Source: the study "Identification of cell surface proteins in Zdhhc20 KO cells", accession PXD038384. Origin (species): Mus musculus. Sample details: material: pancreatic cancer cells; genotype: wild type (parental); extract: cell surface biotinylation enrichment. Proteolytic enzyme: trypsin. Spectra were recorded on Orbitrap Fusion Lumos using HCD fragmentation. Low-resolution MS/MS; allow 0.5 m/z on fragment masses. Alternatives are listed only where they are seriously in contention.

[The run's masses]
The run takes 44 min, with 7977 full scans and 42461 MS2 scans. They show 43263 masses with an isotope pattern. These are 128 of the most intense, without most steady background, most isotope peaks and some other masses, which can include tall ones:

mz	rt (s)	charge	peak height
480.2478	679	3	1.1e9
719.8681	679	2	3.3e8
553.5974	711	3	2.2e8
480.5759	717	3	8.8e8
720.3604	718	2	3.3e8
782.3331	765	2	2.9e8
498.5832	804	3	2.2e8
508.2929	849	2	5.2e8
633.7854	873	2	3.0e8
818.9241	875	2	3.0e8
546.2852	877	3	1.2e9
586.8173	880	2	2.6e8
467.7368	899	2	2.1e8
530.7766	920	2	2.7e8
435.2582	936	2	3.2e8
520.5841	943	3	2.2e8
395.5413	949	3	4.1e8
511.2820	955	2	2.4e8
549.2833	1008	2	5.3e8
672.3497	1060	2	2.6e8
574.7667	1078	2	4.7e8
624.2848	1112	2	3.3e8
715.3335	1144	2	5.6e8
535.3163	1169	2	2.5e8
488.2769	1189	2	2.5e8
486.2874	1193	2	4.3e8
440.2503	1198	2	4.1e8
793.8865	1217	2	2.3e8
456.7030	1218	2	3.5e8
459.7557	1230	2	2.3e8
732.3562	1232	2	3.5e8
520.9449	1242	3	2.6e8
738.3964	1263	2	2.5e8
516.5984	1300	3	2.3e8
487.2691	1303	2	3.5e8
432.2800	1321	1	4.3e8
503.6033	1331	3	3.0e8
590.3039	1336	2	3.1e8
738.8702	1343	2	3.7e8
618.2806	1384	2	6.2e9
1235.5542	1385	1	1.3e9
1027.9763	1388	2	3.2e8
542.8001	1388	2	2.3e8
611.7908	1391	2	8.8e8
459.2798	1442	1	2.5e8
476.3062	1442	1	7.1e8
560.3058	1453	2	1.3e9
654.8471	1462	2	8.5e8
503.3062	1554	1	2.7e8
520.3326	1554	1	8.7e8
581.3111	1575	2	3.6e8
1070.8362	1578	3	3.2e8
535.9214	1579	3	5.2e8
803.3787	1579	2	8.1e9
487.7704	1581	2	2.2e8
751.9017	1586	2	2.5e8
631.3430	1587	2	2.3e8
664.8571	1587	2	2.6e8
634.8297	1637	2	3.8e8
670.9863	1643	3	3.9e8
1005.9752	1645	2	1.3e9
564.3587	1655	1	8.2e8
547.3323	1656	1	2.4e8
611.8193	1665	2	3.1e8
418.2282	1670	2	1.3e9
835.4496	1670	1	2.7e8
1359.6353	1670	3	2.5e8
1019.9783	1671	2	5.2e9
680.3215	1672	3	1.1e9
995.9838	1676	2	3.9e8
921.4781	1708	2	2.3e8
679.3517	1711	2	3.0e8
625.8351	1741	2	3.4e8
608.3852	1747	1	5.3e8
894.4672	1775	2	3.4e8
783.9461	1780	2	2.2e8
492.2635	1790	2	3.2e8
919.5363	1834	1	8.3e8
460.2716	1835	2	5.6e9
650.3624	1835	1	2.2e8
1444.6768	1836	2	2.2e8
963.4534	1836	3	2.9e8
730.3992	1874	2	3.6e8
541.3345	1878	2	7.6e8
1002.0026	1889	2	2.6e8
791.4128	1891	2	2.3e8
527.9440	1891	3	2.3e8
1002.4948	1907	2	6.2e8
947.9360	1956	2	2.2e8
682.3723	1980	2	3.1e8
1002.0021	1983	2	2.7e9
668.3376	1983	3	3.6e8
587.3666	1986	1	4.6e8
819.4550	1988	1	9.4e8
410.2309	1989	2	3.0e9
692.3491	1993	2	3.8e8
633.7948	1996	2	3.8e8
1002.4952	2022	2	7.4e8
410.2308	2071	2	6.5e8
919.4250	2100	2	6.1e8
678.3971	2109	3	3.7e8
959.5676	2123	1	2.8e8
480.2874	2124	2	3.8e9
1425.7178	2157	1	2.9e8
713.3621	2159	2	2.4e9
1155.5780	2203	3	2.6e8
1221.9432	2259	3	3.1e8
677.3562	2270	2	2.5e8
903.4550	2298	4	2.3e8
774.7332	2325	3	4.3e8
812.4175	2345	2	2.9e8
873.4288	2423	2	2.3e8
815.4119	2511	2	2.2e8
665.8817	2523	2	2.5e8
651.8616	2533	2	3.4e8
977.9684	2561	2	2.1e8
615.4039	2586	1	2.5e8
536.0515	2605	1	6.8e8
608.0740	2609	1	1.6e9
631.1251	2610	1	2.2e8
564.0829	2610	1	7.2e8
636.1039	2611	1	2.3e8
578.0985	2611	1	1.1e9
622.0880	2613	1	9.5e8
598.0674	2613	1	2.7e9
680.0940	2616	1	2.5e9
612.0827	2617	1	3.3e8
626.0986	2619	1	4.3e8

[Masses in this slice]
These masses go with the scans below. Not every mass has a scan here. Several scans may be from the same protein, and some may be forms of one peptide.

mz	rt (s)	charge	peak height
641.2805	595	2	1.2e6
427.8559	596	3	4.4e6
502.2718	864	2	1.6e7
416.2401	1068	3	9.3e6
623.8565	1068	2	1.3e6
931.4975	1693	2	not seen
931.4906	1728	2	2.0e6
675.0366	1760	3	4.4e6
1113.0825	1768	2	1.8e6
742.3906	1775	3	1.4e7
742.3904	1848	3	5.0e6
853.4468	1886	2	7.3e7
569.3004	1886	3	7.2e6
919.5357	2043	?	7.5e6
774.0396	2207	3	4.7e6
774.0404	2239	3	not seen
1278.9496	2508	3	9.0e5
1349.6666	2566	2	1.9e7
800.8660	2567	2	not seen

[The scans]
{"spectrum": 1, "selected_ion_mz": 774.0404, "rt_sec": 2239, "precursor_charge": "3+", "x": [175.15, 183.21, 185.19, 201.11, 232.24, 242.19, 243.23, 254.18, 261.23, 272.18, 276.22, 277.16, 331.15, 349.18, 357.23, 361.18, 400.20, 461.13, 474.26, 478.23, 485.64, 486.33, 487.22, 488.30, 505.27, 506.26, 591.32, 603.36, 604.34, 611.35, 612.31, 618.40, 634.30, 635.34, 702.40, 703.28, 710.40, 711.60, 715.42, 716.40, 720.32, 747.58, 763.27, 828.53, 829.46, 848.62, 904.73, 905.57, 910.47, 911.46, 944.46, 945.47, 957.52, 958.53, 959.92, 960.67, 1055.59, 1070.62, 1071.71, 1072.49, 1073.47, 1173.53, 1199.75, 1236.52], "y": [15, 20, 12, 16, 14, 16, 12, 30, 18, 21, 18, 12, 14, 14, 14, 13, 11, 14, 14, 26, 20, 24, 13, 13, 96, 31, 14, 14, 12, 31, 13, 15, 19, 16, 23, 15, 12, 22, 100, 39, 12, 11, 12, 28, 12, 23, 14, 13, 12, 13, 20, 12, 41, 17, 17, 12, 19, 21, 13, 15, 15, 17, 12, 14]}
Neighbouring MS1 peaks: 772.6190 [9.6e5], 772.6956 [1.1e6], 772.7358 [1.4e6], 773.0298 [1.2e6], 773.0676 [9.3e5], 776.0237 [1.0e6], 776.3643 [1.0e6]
Marked peaks:
175.15 → y(1) +R
232.24 → y(2) +G
361.18 → y(3) +E
474.26 → y(4) +L
611.35 → y(5) +H
710.40 → y(6) +V
944.46 → y(8) +CM
1072.49 → y(9) +Q
618.40 → y(10)^2+ +Y
711.60 → y(12)^2+ +GE
904.73 → y(16)^2+
201.11 → b(2) +IS
272.18 → b(3) +A
828.53 → b(8)
183.21 → b(2)-18
254.18 → b(3)-18
612.31 → y(5) M+1
829.46 → b(8) M+1
945.47 → y(8) M+1
Top candidate: ISALQLSDAGEYQCMVHLEGR (prob. 98%)

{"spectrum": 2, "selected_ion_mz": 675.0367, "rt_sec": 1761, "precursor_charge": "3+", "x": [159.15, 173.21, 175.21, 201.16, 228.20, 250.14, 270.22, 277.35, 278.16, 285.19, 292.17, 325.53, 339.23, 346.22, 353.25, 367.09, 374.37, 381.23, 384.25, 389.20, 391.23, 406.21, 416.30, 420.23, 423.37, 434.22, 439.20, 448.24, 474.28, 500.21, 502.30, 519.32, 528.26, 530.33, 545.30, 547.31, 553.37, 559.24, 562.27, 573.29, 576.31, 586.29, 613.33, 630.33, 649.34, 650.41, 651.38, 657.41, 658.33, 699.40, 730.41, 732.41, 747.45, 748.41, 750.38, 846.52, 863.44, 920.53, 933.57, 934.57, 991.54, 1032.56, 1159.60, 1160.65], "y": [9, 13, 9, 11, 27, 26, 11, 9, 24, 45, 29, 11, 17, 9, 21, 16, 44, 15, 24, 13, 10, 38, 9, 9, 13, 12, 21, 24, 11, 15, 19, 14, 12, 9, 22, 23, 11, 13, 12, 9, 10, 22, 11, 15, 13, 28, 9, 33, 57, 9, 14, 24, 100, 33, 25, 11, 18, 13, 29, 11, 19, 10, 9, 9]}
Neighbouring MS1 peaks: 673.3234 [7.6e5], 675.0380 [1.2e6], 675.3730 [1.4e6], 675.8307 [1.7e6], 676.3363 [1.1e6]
Marked peaks:
175.21 → y(1) +R
416.30 → y(3) +QL
553.37 → y(4) +H
277.35 → y(4)^2+
650.41 → y(5) +P
747.45 → y(6) +P
374.37 → y(6)^2+
846.52 → y(7) +V
933.57 → y(8) +S
1032.56 → y(9) +V
1160.65 → y(10) +Q
439.20 → b(4)
649.34 → b(6) +PL
750.38 → b(7) +T
863.44 → b(8) +L
991.54 → b(9) +Q
270.22 → y(2)-18
730.41 → y(6)-17
732.41 → b(7)-18
1159.60 → b(11)-18
651.38 → y(5) M+1
748.41 → y(6) M+1
934.57 → y(8) M+1
Top candidate: PPEDPLTLQVSVPPHQLR (prob. 99%)

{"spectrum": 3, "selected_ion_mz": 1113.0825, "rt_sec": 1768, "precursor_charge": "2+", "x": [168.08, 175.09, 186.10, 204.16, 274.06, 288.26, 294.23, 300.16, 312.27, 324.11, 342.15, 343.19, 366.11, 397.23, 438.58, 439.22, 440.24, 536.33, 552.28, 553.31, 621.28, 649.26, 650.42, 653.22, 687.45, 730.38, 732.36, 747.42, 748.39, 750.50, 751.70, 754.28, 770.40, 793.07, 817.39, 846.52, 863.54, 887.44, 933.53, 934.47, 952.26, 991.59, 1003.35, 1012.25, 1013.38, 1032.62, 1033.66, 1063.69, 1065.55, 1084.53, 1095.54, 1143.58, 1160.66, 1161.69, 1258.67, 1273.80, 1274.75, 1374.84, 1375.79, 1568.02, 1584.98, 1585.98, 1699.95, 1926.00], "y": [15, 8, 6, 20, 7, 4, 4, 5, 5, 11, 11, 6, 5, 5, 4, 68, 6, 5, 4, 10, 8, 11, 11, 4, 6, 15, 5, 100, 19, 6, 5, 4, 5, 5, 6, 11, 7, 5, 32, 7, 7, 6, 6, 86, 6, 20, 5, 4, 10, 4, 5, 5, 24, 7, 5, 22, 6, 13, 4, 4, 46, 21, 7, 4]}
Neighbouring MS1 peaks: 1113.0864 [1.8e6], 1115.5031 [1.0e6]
Relative to scan 2, the neutral mass is about 202.06 Da heavier. Recurring here: scan 2's y(4), y(5), y(6), y(7), y(8), y(9) and y(10). Moved by the same mass: scan 2's b(8) to 1065.55 (b(10) here).
Marked peaks:
288.26 → y(2) +LR
553.31 → y(4) +HQ
650.42 → y(5) +P
747.42 → y(6) +P
846.52 → y(7) +V
933.53 → y(8) +S
1032.62 → y(9) +V
1160.66 → y(10) +Q
1273.80 → y(11) +L
1374.84 → y(12) +T
1584.98 → y(14) +PL
793.07 → y(14)^2+
1699.95 → y(15) +D
1926.00 → y(17) +PE
1012.25 → y(18)^2+ +P
300.16 → b(3) +SDP
397.23 → b(4) +P
1065.55 → b(10)
536.33 → y(4)-17
730.38 → y(6)-17
1143.58 → y(10)-17
1568.02 → y(14)-17
186.10 → b(2)-17
748.39 → y(6) M+1
1033.66 → y(9) M+1
1161.69 → y(10) M+1
1375.79 → y(12) M+1
1585.98 → y(14) M+1
Top candidate: SDPPEDPLTLQVSVPPHQLR (prob. 99%)

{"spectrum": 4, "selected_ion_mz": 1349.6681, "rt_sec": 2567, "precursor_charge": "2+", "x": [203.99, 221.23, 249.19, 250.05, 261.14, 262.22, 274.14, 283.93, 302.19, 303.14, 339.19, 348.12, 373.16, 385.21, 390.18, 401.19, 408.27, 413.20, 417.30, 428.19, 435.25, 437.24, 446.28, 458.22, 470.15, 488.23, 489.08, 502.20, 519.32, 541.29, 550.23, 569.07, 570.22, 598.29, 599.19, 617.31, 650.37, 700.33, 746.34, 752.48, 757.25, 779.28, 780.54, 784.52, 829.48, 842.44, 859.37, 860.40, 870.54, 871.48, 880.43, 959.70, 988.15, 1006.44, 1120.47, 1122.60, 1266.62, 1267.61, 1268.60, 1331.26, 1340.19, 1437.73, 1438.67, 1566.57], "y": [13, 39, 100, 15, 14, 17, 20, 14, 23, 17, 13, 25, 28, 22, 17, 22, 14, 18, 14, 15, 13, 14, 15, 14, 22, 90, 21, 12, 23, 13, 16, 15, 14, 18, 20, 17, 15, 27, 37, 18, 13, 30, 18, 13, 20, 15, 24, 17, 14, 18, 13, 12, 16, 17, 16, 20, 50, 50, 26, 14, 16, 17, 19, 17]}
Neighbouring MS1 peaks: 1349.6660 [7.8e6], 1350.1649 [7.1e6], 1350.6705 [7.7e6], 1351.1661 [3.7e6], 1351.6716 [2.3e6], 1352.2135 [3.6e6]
Marked peaks:
262.22 → y(2) +DK
488.23 → y(4) +PE
617.31 → y(5) +E
746.34 → y(6) +E
859.37 → y(7) +L
1006.44 → y(8) +F
1266.62 → y(10) +PY
249.19 → b(2) +TF
348.12 → b(3) +V
435.25 → b(4) +S
373.16 → y(3)-18
842.44 → y(7)-17
417.30 → b(4)-18
700.33 → b(7)-17
221.23 → a(2)
489.08 → y(4) M+1
860.40 → y(7) M+1
1267.61 → y(10) M+1
Top candidate: TFVSQPGFVGLEGLPYFLEEPEDK (prob. 90%)

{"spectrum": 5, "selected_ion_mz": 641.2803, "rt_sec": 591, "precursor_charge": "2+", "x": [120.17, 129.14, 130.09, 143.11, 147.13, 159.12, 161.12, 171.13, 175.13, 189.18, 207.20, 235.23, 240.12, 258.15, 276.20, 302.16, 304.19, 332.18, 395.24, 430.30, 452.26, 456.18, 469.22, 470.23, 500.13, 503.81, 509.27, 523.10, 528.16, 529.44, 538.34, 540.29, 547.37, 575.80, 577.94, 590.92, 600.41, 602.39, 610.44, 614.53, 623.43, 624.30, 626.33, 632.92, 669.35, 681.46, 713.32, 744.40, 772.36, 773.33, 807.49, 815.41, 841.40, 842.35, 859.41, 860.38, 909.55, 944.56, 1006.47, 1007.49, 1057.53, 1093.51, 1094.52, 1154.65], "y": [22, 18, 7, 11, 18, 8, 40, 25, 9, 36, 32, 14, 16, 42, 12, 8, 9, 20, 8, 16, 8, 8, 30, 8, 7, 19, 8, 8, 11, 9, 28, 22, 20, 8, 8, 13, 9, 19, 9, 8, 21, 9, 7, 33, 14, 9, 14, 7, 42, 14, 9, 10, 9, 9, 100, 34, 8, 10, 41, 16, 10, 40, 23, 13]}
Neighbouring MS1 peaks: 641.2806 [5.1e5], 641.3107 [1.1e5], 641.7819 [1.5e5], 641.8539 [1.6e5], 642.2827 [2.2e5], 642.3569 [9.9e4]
Marked peaks:
147.13 → y(1) +K
332.18 → y(3) +NA
469.22 → y(4) +H
540.29 → y(5) +A
669.35 → y(6) +E
772.36 → y(7) +C
859.41 → y(8) +S
430.30 → y(8)^2+
1006.47 → y(9) +F
503.81 → y(9)^2+
1093.51 → y(10) +S
547.37 → y(10)^2+
590.92 → y(11)^2+ +S
189.18 → b(2) +TS
276.20 → b(3) +S
129.14 → y(1)-18
452.26 → y(4)-17
841.40 → y(8)-18
171.13 → b(2)-18
258.15 → b(3)-18
161.12 → a(2)
395.24 → a(4)
120.17 → Imm-F
470.23 → y(4) M+1
773.33 → y(7) M+1
860.38 → y(8) M+1
1007.49 → y(9) M+1
1094.52 → y(10) M+1
Top candidate: TSSFSCEAHNAK (prob. 99%)

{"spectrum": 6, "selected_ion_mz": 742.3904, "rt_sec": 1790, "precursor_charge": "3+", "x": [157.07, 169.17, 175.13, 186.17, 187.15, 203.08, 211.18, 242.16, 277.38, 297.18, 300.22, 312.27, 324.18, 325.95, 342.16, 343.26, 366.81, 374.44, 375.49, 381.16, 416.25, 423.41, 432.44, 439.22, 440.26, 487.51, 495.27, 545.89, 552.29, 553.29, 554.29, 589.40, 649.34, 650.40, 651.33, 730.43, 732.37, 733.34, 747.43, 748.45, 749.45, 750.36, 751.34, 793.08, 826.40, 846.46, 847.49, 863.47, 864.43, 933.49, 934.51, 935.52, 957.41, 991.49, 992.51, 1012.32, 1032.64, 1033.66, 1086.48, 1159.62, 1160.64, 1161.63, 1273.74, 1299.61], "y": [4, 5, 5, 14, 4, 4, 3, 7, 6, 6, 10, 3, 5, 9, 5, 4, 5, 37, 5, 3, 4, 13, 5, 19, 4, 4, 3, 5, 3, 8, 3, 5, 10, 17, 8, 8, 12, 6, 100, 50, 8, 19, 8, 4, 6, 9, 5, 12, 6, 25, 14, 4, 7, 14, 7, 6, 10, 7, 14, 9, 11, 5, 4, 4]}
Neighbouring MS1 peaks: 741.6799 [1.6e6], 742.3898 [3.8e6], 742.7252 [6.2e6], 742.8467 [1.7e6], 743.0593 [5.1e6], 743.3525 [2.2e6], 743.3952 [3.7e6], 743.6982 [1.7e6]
The same neutral mass as scan 3, in a different charge state and at about the same time. Recurring here: that scan's y(5), y(6), y(7), y(8), y(9), y(10), y(11) and y(14)^2+.
Marked peaks:
416.25 → y(3) +QLR
553.29 → y(4) +H
650.40 → y(5) +P
325.95 → y(5)^2+
747.43 → y(6) +P
374.44 → y(6)^2+
846.46 → y(7) +V
933.49 → y(8) +S
1032.64 → y(9) +V
1160.64 → y(10) +Q
1273.74 → y(11) +L
793.08 → y(14)^2+ +PLT
203.08 → b(2) +SD
300.22 → b(3) +P
157.07 → y(1)-18
730.43 → y(6)-17
554.29 → y(4) M+1
651.33 → y(5) M+1
748.45 → y(6) M+1
847.49 → y(7) M+1
934.51 → y(8) M+1
1033.66 → y(9) M+1
1161.63 → y(10) M+1
Top candidate: SDPPEDPLTLQVSVPPHQLR (prob. 99%)

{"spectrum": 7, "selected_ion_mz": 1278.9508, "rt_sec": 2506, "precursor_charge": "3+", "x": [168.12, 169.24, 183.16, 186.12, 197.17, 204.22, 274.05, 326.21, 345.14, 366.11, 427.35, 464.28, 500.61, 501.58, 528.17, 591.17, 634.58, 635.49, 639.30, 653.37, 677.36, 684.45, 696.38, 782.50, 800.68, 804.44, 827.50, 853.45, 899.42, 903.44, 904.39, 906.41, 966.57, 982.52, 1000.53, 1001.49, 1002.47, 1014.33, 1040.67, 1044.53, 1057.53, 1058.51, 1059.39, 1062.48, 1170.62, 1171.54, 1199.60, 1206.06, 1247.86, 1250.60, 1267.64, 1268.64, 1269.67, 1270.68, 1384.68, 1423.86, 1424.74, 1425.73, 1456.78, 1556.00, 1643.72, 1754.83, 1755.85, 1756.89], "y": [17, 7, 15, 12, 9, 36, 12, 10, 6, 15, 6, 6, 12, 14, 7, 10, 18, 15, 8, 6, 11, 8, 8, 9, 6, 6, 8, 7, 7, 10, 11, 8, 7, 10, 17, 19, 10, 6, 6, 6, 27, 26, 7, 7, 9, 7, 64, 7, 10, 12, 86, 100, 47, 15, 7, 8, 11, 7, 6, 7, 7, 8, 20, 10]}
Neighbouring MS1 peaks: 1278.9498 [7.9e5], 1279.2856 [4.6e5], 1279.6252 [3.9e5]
Marked peaks:
464.28 → y(4)
677.36 → y(6) +NV
903.44 → y(8) +PE
1000.53 → y(9) +P
1057.53 → y(10) +G
1170.62 → y(11) +L
1267.64 → y(12) +P
634.58 → y(12)^2+
1423.86 → y(14) +GV
827.50 → y(16)^2+ +TE
982.52 → y(9)-18
1250.60 → y(12)-17
183.16 → b(2)-18
1014.33 → b(11)-17
1199.60 → b(12)-18
1755.85 → b(34)-18^2+
906.41 → a(10)
1754.83 → y(17) or b(16)
1171.54 → y(11) M+1
Top candidate: ISCSSSQGPSPWTHWLPVETTEGVPLGPPENVSAMR selected as M+1 (prob. 85%)

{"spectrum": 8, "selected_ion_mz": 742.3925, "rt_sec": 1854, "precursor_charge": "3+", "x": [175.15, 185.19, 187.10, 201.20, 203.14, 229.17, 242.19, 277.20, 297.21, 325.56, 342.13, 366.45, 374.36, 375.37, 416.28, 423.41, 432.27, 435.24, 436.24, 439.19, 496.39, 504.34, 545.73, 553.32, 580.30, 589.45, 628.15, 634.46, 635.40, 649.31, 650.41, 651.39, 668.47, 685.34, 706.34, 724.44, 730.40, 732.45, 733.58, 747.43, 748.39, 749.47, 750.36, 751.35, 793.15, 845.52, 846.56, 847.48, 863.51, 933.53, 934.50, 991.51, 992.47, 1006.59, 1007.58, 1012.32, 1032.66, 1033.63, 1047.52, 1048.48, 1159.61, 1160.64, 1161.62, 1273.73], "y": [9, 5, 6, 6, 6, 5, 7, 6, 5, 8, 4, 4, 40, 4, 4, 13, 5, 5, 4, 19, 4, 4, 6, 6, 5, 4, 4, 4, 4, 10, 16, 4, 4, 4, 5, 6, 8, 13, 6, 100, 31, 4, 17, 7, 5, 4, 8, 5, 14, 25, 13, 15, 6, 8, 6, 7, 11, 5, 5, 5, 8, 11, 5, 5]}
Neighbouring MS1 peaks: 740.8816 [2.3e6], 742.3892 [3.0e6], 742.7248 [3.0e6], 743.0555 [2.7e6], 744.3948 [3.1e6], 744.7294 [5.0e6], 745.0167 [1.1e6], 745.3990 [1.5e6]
The same neutral mass as scan 3, at another charge. The peaks in common include that scan's y(6), y(7), y(8), y(9), y(10), y(11), y(14)^2+ and y(18)^2+.
Marked peaks:
175.15 → y(1) +R
416.28 → y(3) +QL
553.32 → y(4) +H
277.20 → y(4)^2+
650.41 → y(5) +P
747.43 → y(6) +P
374.36 → y(6)^2+
846.56 → y(7) +V
933.53 → y(8) +S
1032.66 → y(9) +V
1160.64 → y(10) +Q
1273.73 → y(11) +L
793.15 → y(14)^2+ +PLT
1012.32 → y(18)^2+
203.14 → b(2) +SD
730.40 → y(6)-17
1047.52 → b(10)-18
651.39 → y(5) M+1
748.39 → y(6) M+1
847.48 → y(7) M+1
934.50 → y(8) M+1
1033.63 → y(9) M+1
1161.62 → y(10) M+1
Top candidate: SDPPEDPLTLQVSVPPHQLR (prob. 99%)

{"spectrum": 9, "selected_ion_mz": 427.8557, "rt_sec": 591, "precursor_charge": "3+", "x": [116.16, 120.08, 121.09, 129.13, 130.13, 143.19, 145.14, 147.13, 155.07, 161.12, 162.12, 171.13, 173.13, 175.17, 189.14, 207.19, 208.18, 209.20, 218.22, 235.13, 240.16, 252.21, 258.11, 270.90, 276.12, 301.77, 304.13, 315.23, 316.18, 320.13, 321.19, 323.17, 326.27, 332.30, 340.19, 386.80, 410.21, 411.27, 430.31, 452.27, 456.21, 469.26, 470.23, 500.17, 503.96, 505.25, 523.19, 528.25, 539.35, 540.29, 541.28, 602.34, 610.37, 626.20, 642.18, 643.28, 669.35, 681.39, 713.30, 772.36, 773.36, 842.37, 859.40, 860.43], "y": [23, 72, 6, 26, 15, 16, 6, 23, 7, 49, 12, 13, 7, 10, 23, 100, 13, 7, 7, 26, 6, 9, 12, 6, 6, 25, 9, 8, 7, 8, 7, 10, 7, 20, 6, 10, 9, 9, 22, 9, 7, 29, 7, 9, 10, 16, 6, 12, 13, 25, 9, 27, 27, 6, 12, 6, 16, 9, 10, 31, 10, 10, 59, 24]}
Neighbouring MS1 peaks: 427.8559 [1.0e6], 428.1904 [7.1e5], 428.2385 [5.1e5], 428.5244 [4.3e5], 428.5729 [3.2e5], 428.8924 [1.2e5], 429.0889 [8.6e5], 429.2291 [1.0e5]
The same neutral mass as scan 5, in a different charge state and at about the same time. Recurring here: that scan's y(3), y(4), y(5), y(6), y(7), y(8), y(8)^2+ and y(9)^2+.
Marked peaks:
147.13 → y(1) +K
218.22 → y(2) +A
332.30 → y(3) +N
469.26 → y(4) +H
235.13 → y(4)^2+
540.29 → y(5) +A
270.90 → y(5)^2+
669.35 → y(6) +E
772.36 → y(7) +C
386.80 → y(7)^2+
859.40 → y(8) +S
430.31 → y(8)^2+
503.96 → y(9)^2+ +F
189.14 → b(2) +TS
276.12 → b(3) +S
129.13 → y(1)-18
452.27 → y(4)-17
326.27 → y(6)-18^2+
842.37 → y(8)-17
171.13 → b(2)-18
161.12 → a(2)
258.11 → b(3)-18 or y(7)^3+
120.08 → Imm-F
470.23 → y(4) M+1
541.28 → y(5) M+1
773.36 → y(7) M+1
860.43 → y(8) M+1
Top candidate: TSSFSCEAHNAK (prob. 99%)

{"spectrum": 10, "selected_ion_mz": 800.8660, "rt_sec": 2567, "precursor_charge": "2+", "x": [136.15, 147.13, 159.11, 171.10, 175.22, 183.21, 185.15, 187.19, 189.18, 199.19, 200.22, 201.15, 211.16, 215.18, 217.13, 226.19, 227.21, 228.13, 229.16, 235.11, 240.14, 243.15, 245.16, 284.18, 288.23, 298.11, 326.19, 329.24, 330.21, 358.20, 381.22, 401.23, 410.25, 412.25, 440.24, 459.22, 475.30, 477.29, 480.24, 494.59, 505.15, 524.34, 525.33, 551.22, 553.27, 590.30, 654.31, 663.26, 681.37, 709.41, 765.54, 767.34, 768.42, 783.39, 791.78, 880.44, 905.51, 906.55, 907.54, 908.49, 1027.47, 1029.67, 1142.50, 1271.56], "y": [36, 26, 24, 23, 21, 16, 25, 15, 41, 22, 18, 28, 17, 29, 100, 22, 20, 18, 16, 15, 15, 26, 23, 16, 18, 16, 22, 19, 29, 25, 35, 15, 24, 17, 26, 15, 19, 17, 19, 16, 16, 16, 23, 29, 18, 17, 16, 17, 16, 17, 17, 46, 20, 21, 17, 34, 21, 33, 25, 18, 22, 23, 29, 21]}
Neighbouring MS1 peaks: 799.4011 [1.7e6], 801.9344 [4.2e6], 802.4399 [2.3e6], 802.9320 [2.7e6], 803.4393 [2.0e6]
Marked peaks:
147.13 → y(1) +K
381.22 → y(3) +CM
480.24 → y(4) +V
551.22 → y(5) +A
767.34 → y(7) +SE
880.44 → y(8) +L
1027.47 → y(9) +F
1142.50 → y(10) +D
1271.56 → y(11) +E
217.13 → b(2) +SE
330.21 → b(3) +L
459.22 → b(4) +E
663.26 → y(6)-17
189.18 → a(2)
791.78 → prec-18^2+
768.42 → y(7) M+1
Top candidate: SELEDFLSEAVCMK (prob. 99%)

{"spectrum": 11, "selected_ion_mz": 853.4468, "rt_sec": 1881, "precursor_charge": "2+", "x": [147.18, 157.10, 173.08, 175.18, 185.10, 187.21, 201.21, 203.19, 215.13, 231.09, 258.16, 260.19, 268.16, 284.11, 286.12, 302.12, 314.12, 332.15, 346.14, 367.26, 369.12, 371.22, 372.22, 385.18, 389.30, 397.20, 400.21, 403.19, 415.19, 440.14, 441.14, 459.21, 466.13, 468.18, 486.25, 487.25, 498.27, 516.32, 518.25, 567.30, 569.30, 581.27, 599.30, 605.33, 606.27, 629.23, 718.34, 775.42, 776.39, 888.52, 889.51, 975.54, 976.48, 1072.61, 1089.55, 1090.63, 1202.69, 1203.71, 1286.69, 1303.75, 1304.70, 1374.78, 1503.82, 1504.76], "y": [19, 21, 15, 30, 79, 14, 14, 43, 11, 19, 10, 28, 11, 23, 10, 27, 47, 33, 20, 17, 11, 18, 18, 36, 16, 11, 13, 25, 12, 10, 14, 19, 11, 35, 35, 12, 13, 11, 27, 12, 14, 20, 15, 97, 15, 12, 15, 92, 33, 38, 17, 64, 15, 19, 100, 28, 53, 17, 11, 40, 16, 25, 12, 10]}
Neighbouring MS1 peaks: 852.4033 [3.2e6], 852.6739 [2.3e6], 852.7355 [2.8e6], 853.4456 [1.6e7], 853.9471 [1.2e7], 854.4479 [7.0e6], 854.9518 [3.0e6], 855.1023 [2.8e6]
Marked peaks:
147.18 → y(1) +K
260.19 → y(2) +L
389.30 → y(3) +E
518.25 → y(4) +E
605.33 → y(5) +S
718.34 → y(6) +I
775.42 → y(7) +G
888.52 → y(8) +L
975.54 → y(9) +S
1089.55 → y(10) +N
1202.69 → y(11) +L
1303.75 → y(12) +T
1374.78 → y(13) +A
1503.82 → y(14) +E
203.19 → b(2) +TT
332.15 → b(3) +E
403.19 → b(4) +A
371.22 → y(3)-18
372.22 → y(3)-17
1286.69 → y(12)-17
185.10 → b(2)-18
314.12 → b(3)-18
385.18 → b(4)-18
486.25 → b(5)-18
599.30 → b(6)-18
175.18 → a(2)
487.25 → b(5)-18 M+1
606.27 → y(5) M+1
776.39 → y(7) M+1
889.51 → y(8) M+1
976.48 → y(9) M+1
1090.63 → y(10) M+1
1203.71 → y(11) M+1
1304.70 → y(12) M+1
1504.76 → y(14) M+1
Top candidate: TTEATLNSLGISEELK (prob. 99%)

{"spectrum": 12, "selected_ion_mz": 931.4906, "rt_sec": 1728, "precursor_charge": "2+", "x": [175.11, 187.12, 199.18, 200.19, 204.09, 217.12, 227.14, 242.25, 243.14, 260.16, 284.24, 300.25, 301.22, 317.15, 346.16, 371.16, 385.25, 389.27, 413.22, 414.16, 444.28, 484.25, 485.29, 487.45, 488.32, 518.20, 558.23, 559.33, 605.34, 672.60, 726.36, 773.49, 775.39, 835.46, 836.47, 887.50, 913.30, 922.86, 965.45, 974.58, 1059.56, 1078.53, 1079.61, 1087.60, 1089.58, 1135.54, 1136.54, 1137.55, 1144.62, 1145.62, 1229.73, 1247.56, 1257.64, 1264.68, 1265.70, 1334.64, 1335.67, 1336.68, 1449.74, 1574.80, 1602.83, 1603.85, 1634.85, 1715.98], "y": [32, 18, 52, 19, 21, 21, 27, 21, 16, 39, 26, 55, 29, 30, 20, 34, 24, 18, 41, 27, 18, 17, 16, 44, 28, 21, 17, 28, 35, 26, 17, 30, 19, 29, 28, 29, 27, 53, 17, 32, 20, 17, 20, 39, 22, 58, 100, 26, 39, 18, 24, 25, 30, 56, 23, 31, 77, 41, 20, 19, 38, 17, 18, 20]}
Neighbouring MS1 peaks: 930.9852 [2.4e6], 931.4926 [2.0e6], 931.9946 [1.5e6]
Against scan 11, this peptide measures about 156.09 Da heavier. Shared peaks include that scan's y(2), y(3), y(4), y(5), y(7) and y(10). Shifted by that mass: scan 11's b(3) to 488.32 (b(4) here), b(4) to 559.33 (b(5) here).
Marked peaks:
260.16 → y(2) +LK
389.27 → y(3) +E
518.20 → y(4) +E
605.34 → y(5) +S
775.39 → y(7) +GI
1089.58 → y(10) +NSL
488.32 → b(4)
559.33 → b(5) +A
773.49 → b(7) +TL
887.50 → b(8) +N
444.28 → b(8)^2+
974.58 → b(9) +S
1087.60 → b(10) +L
1144.62 → b(11) +G
1257.64 → b(12) +I
1602.83 → b(15) +SEE
1715.98 → b(16) +L
242.25 → y(2)-18
1059.56 → a(10)
1229.73 → a(12)
1574.80 → a(15)
922.86 → prec-18^2+
1145.62 → b(11) M+1
1603.85 → b(15) M+1
Top candidate: RTTEATLNSLGISEELK (prob. 90%)

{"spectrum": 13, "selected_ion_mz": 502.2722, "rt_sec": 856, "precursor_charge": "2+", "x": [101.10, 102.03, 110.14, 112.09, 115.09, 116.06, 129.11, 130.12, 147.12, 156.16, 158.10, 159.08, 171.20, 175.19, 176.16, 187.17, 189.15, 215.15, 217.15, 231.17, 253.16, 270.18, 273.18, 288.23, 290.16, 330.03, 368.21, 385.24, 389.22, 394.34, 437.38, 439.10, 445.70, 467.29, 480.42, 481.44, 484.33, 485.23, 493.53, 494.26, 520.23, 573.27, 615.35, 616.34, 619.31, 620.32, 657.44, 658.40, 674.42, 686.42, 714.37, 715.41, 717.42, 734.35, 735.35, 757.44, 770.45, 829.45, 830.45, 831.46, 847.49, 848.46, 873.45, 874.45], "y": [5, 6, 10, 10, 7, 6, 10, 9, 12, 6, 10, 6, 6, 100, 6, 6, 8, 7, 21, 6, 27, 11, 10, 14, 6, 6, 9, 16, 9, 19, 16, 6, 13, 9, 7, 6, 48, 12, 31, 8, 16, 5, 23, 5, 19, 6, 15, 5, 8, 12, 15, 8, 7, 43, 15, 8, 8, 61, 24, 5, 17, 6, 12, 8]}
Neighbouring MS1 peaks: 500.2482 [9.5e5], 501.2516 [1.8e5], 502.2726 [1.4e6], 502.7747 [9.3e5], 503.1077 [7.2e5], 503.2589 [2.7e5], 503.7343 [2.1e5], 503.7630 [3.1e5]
Marked peaks:
175.19 → y(1) +R
290.16 → y(2) +D
389.22 → y(3) +V
520.23 → y(4) +M
619.31 → y(5) +V
734.35 → y(6) +D
445.70 → y(7)^2+ +R
270.18 → b(2) +LR
385.24 → b(3) +D
484.33 → b(4) +V
615.35 → b(5) +M
714.37 → b(6) +V
829.45 → b(7) +D
158.10 → y(1)-17
717.42 → y(6)-17
873.45 → y(7)-17
253.16 → b(2)-17
368.21 → b(3)-17
467.29 → b(4)-17
686.42 → a(6)
493.53 → prec-18^2+
485.23 → b(4) M+1
616.34 → b(5) M+1
620.32 → y(5) M+1
715.41 → b(6) M+1
735.35 → y(6) M+1
830.45 → b(7) M+1
874.45 → y(7)-17 M+1
Top candidate: LRDVMVDR (prob. 99%)

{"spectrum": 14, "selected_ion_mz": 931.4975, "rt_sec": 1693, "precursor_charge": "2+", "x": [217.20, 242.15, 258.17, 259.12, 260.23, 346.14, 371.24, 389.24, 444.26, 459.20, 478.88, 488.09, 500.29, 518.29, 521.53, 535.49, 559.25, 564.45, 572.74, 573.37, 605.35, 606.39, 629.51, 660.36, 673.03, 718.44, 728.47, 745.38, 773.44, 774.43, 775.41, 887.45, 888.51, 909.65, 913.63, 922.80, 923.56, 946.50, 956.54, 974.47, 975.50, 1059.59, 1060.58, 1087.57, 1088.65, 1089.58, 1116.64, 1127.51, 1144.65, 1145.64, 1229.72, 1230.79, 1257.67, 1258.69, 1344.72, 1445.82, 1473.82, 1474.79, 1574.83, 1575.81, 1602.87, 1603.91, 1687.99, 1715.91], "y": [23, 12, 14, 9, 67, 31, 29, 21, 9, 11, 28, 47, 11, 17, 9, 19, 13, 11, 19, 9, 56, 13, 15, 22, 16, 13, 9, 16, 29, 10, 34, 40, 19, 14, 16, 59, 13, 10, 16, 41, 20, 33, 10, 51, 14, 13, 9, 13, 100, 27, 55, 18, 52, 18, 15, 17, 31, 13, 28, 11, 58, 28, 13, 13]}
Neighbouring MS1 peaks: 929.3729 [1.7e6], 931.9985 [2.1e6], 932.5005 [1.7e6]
Same precursor as scan 12. Recurring here: scan 12's b(15), b(16), y(2), y(3), y(4), y(5), y(7) and y(10).
Marked peaks:
260.23 → y(2) +LK
389.24 → y(3) +E
518.29 → y(4) +E
605.35 → y(5) +S
718.44 → y(6) +I
775.41 → y(7) +G
888.51 → y(8) +L
975.50 → y(9) +S
1089.58 → y(10) +N
258.17 → b(2) +RT
559.25 → b(5) +TEA
660.36 → b(6) +T
773.44 → b(7) +L
887.45 → b(8) +N
974.47 → b(9) +S
1087.57 → b(10) +L
1144.65 → b(11) +G
1257.67 → b(12) +I
629.51 → b(12)^2+
1344.72 → b(13) +S
673.03 → b(13)^2+
1473.82 → b(14) +E
1602.87 → b(15) +E
1715.91 → b(16) +L
242.15 → y(2)-18
371.24 → y(3)-18
500.29 → y(4)-18
956.54 → b(9)-18
1127.51 → b(11)-17
745.38 → a(7)
946.50 → a(9)
1116.64 → a(11)
1574.83 → a(15)
922.80 → prec-18^2+
606.39 → y(5) M+1
774.43 → b(7) M+1
1088.65 → b(10) M+1
1145.64 → b(11) M+1
1258.69 → b(12) M+1
1474.79 → b(14) M+1
1603.91 → b(15) M+1
Top candidate: RTTEATLNSLGISEELK (prob. 99%)

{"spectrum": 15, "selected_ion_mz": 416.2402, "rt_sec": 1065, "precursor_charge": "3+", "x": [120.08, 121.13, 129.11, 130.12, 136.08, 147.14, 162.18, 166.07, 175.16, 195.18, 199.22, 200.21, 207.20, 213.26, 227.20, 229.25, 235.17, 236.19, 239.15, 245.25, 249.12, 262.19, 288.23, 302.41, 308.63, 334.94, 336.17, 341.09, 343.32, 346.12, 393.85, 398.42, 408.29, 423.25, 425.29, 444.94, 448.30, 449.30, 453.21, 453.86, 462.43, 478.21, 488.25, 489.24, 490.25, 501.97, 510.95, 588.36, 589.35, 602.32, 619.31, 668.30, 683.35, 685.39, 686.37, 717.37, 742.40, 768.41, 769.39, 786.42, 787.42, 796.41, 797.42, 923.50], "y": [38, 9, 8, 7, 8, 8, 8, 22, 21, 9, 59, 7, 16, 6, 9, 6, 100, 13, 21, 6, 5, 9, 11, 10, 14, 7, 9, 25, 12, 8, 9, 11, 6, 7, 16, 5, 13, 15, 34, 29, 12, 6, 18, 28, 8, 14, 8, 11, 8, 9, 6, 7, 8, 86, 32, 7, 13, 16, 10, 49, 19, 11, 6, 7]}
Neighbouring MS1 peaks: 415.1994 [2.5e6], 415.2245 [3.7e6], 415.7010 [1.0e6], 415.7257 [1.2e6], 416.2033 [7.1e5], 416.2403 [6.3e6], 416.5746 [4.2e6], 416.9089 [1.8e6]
Marked peaks:
175.16 → y(1) +R
288.23 → y(2) +I
425.29 → y(3) +H
213.26 → y(3)^2+
588.36 → y(4) +Y
685.39 → y(5) +P
343.32 → y(5)^2+
229.25 → y(5)^3+
786.42 → y(6) +T
393.85 → y(6)^2+
923.50 → y(7) +H
462.43 → y(7)^2+
308.63 → y(7)^3+
510.95 → y(8)^2+ +P
341.09 → y(8)^3+
227.20 → b(2) +LL
408.29 → y(3)-17
453.21 → y(7)-18^2+
501.97 → y(8)-18^2+
199.22 → a(2)
136.08 → Imm-Y
686.37 → y(5) M+1
787.42 → y(6) M+1
Top candidate: LLPHTPYHIR (prob. 99%)

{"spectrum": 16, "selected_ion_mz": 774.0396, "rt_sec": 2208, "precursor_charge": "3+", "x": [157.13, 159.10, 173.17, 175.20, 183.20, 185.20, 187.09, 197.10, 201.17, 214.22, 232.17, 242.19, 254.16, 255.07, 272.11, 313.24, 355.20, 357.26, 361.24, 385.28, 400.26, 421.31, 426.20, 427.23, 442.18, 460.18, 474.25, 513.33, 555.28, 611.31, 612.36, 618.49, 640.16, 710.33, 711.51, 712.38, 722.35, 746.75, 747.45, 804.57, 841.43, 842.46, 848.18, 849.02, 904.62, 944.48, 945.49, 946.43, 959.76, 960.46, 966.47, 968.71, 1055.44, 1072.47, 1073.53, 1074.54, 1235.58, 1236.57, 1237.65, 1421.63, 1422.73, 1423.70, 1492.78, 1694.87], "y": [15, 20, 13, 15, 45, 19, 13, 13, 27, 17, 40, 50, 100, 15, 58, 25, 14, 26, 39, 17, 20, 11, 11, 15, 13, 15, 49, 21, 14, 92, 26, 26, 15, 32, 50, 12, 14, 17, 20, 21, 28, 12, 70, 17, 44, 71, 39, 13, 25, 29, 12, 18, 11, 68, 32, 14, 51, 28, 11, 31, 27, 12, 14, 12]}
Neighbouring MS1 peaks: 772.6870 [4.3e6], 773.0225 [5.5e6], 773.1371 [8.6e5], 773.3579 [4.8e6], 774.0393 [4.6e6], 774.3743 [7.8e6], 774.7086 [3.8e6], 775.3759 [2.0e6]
The same precursor as scan 1. Recurring here: scan 1's y(4), y(5), y(6), y(8), y(9), y(10)^2+, y(12)^2+ and y(16)^2+.
Marked peaks:
175.20 → y(1) +R
232.17 → y(2) +G
361.24 → y(3) +E
474.25 → y(4) +L
611.31 → y(5) +H
710.33 → y(6) +V
841.43 → y(7) +M
421.31 → y(7)^2+
944.48 → y(8) +C
1072.47 → y(9) +Q
1235.58 → y(10) +Y
618.49 → y(10)^2+
1421.63 → y(12) +GE
711.51 → y(12)^2+
1492.78 → y(13) +A
746.75 → y(13)^2+
804.57 → y(14)^2+ +D
1694.87 → y(15) +S
848.18 → y(15)^2+
904.62 → y(16)^2+ +L
968.71 → y(17)^2+ +Q
201.17 → b(2) +IS
272.11 → b(3) +A
385.28 → b(4) +L
513.33 → b(5) +Q
157.13 → y(1)-18
214.22 → y(2)-18
1055.44 → y(9)-17
183.20 → b(2)-18
254.16 → b(3)-18
173.17 → a(2)
357.26 → a(4) or b(7)^2+
612.36 → y(5) M+1
842.46 → y(7) M+1
945.49 → y(8) M+1
1236.57 → y(10) M+1
1422.73 → y(12) M+1
Top candidate: ISALQLSDAGEYQCMVHLEGR (prob. 99%)

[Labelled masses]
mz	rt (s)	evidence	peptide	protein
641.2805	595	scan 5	TSSFSCEAHNAK	Axl
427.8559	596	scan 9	TSSFSCEAHNAK	Axl
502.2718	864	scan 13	LRDVMVDR	Axl
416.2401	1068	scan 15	LLPHTPYHIR	Axl
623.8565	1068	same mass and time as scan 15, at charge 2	LLPHTPYHIR	Axl
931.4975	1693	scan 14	RTTEATLNSLGISEELK	Axl
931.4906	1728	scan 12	RTTEATLNSLGISEELK	Axl
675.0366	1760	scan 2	PPEDPLTLQVSVPPHQLR	Axl
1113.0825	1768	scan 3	SDPPEDPLTLQVSVPPHQLR	Axl
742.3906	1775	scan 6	SDPPEDPLTLQVSVPPHQLR	Axl
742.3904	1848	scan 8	SDPPEDPLTLQVSVPPHQLR	Axl
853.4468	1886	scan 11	TTEATLNSLGISEELK	Axl
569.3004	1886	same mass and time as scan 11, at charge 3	TTEATLNSLGISEELK	Axl
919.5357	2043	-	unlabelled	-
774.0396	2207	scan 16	ISALQLSDAGEYQCMVHLEGR	Axl
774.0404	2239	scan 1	ISALQLSDAGEYQCMVHLEGR	Axl
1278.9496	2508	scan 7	ISCSSSQGPSPWTHWLPVETTEGVPLGPPENVSAMR selected as M+1	Axl
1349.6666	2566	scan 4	TFVSQPGFVGLEGLPYFLEEPEDK	Axl
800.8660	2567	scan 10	SELEDFLSEAVCMK	Axl

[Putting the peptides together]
- Scans 1, 2, 3, 4, 5, 6, 7, 8, 9, 10, 11, 12, 13, 14, 15 and 16: 11 peptides of Tyrosine-protein kinase receptor UFO (Axl, Q00993). These scans cover residues 98-142, 194-205, 270-289, 293-338, 501-517, 520-527 and 571-584 of its 888 residues.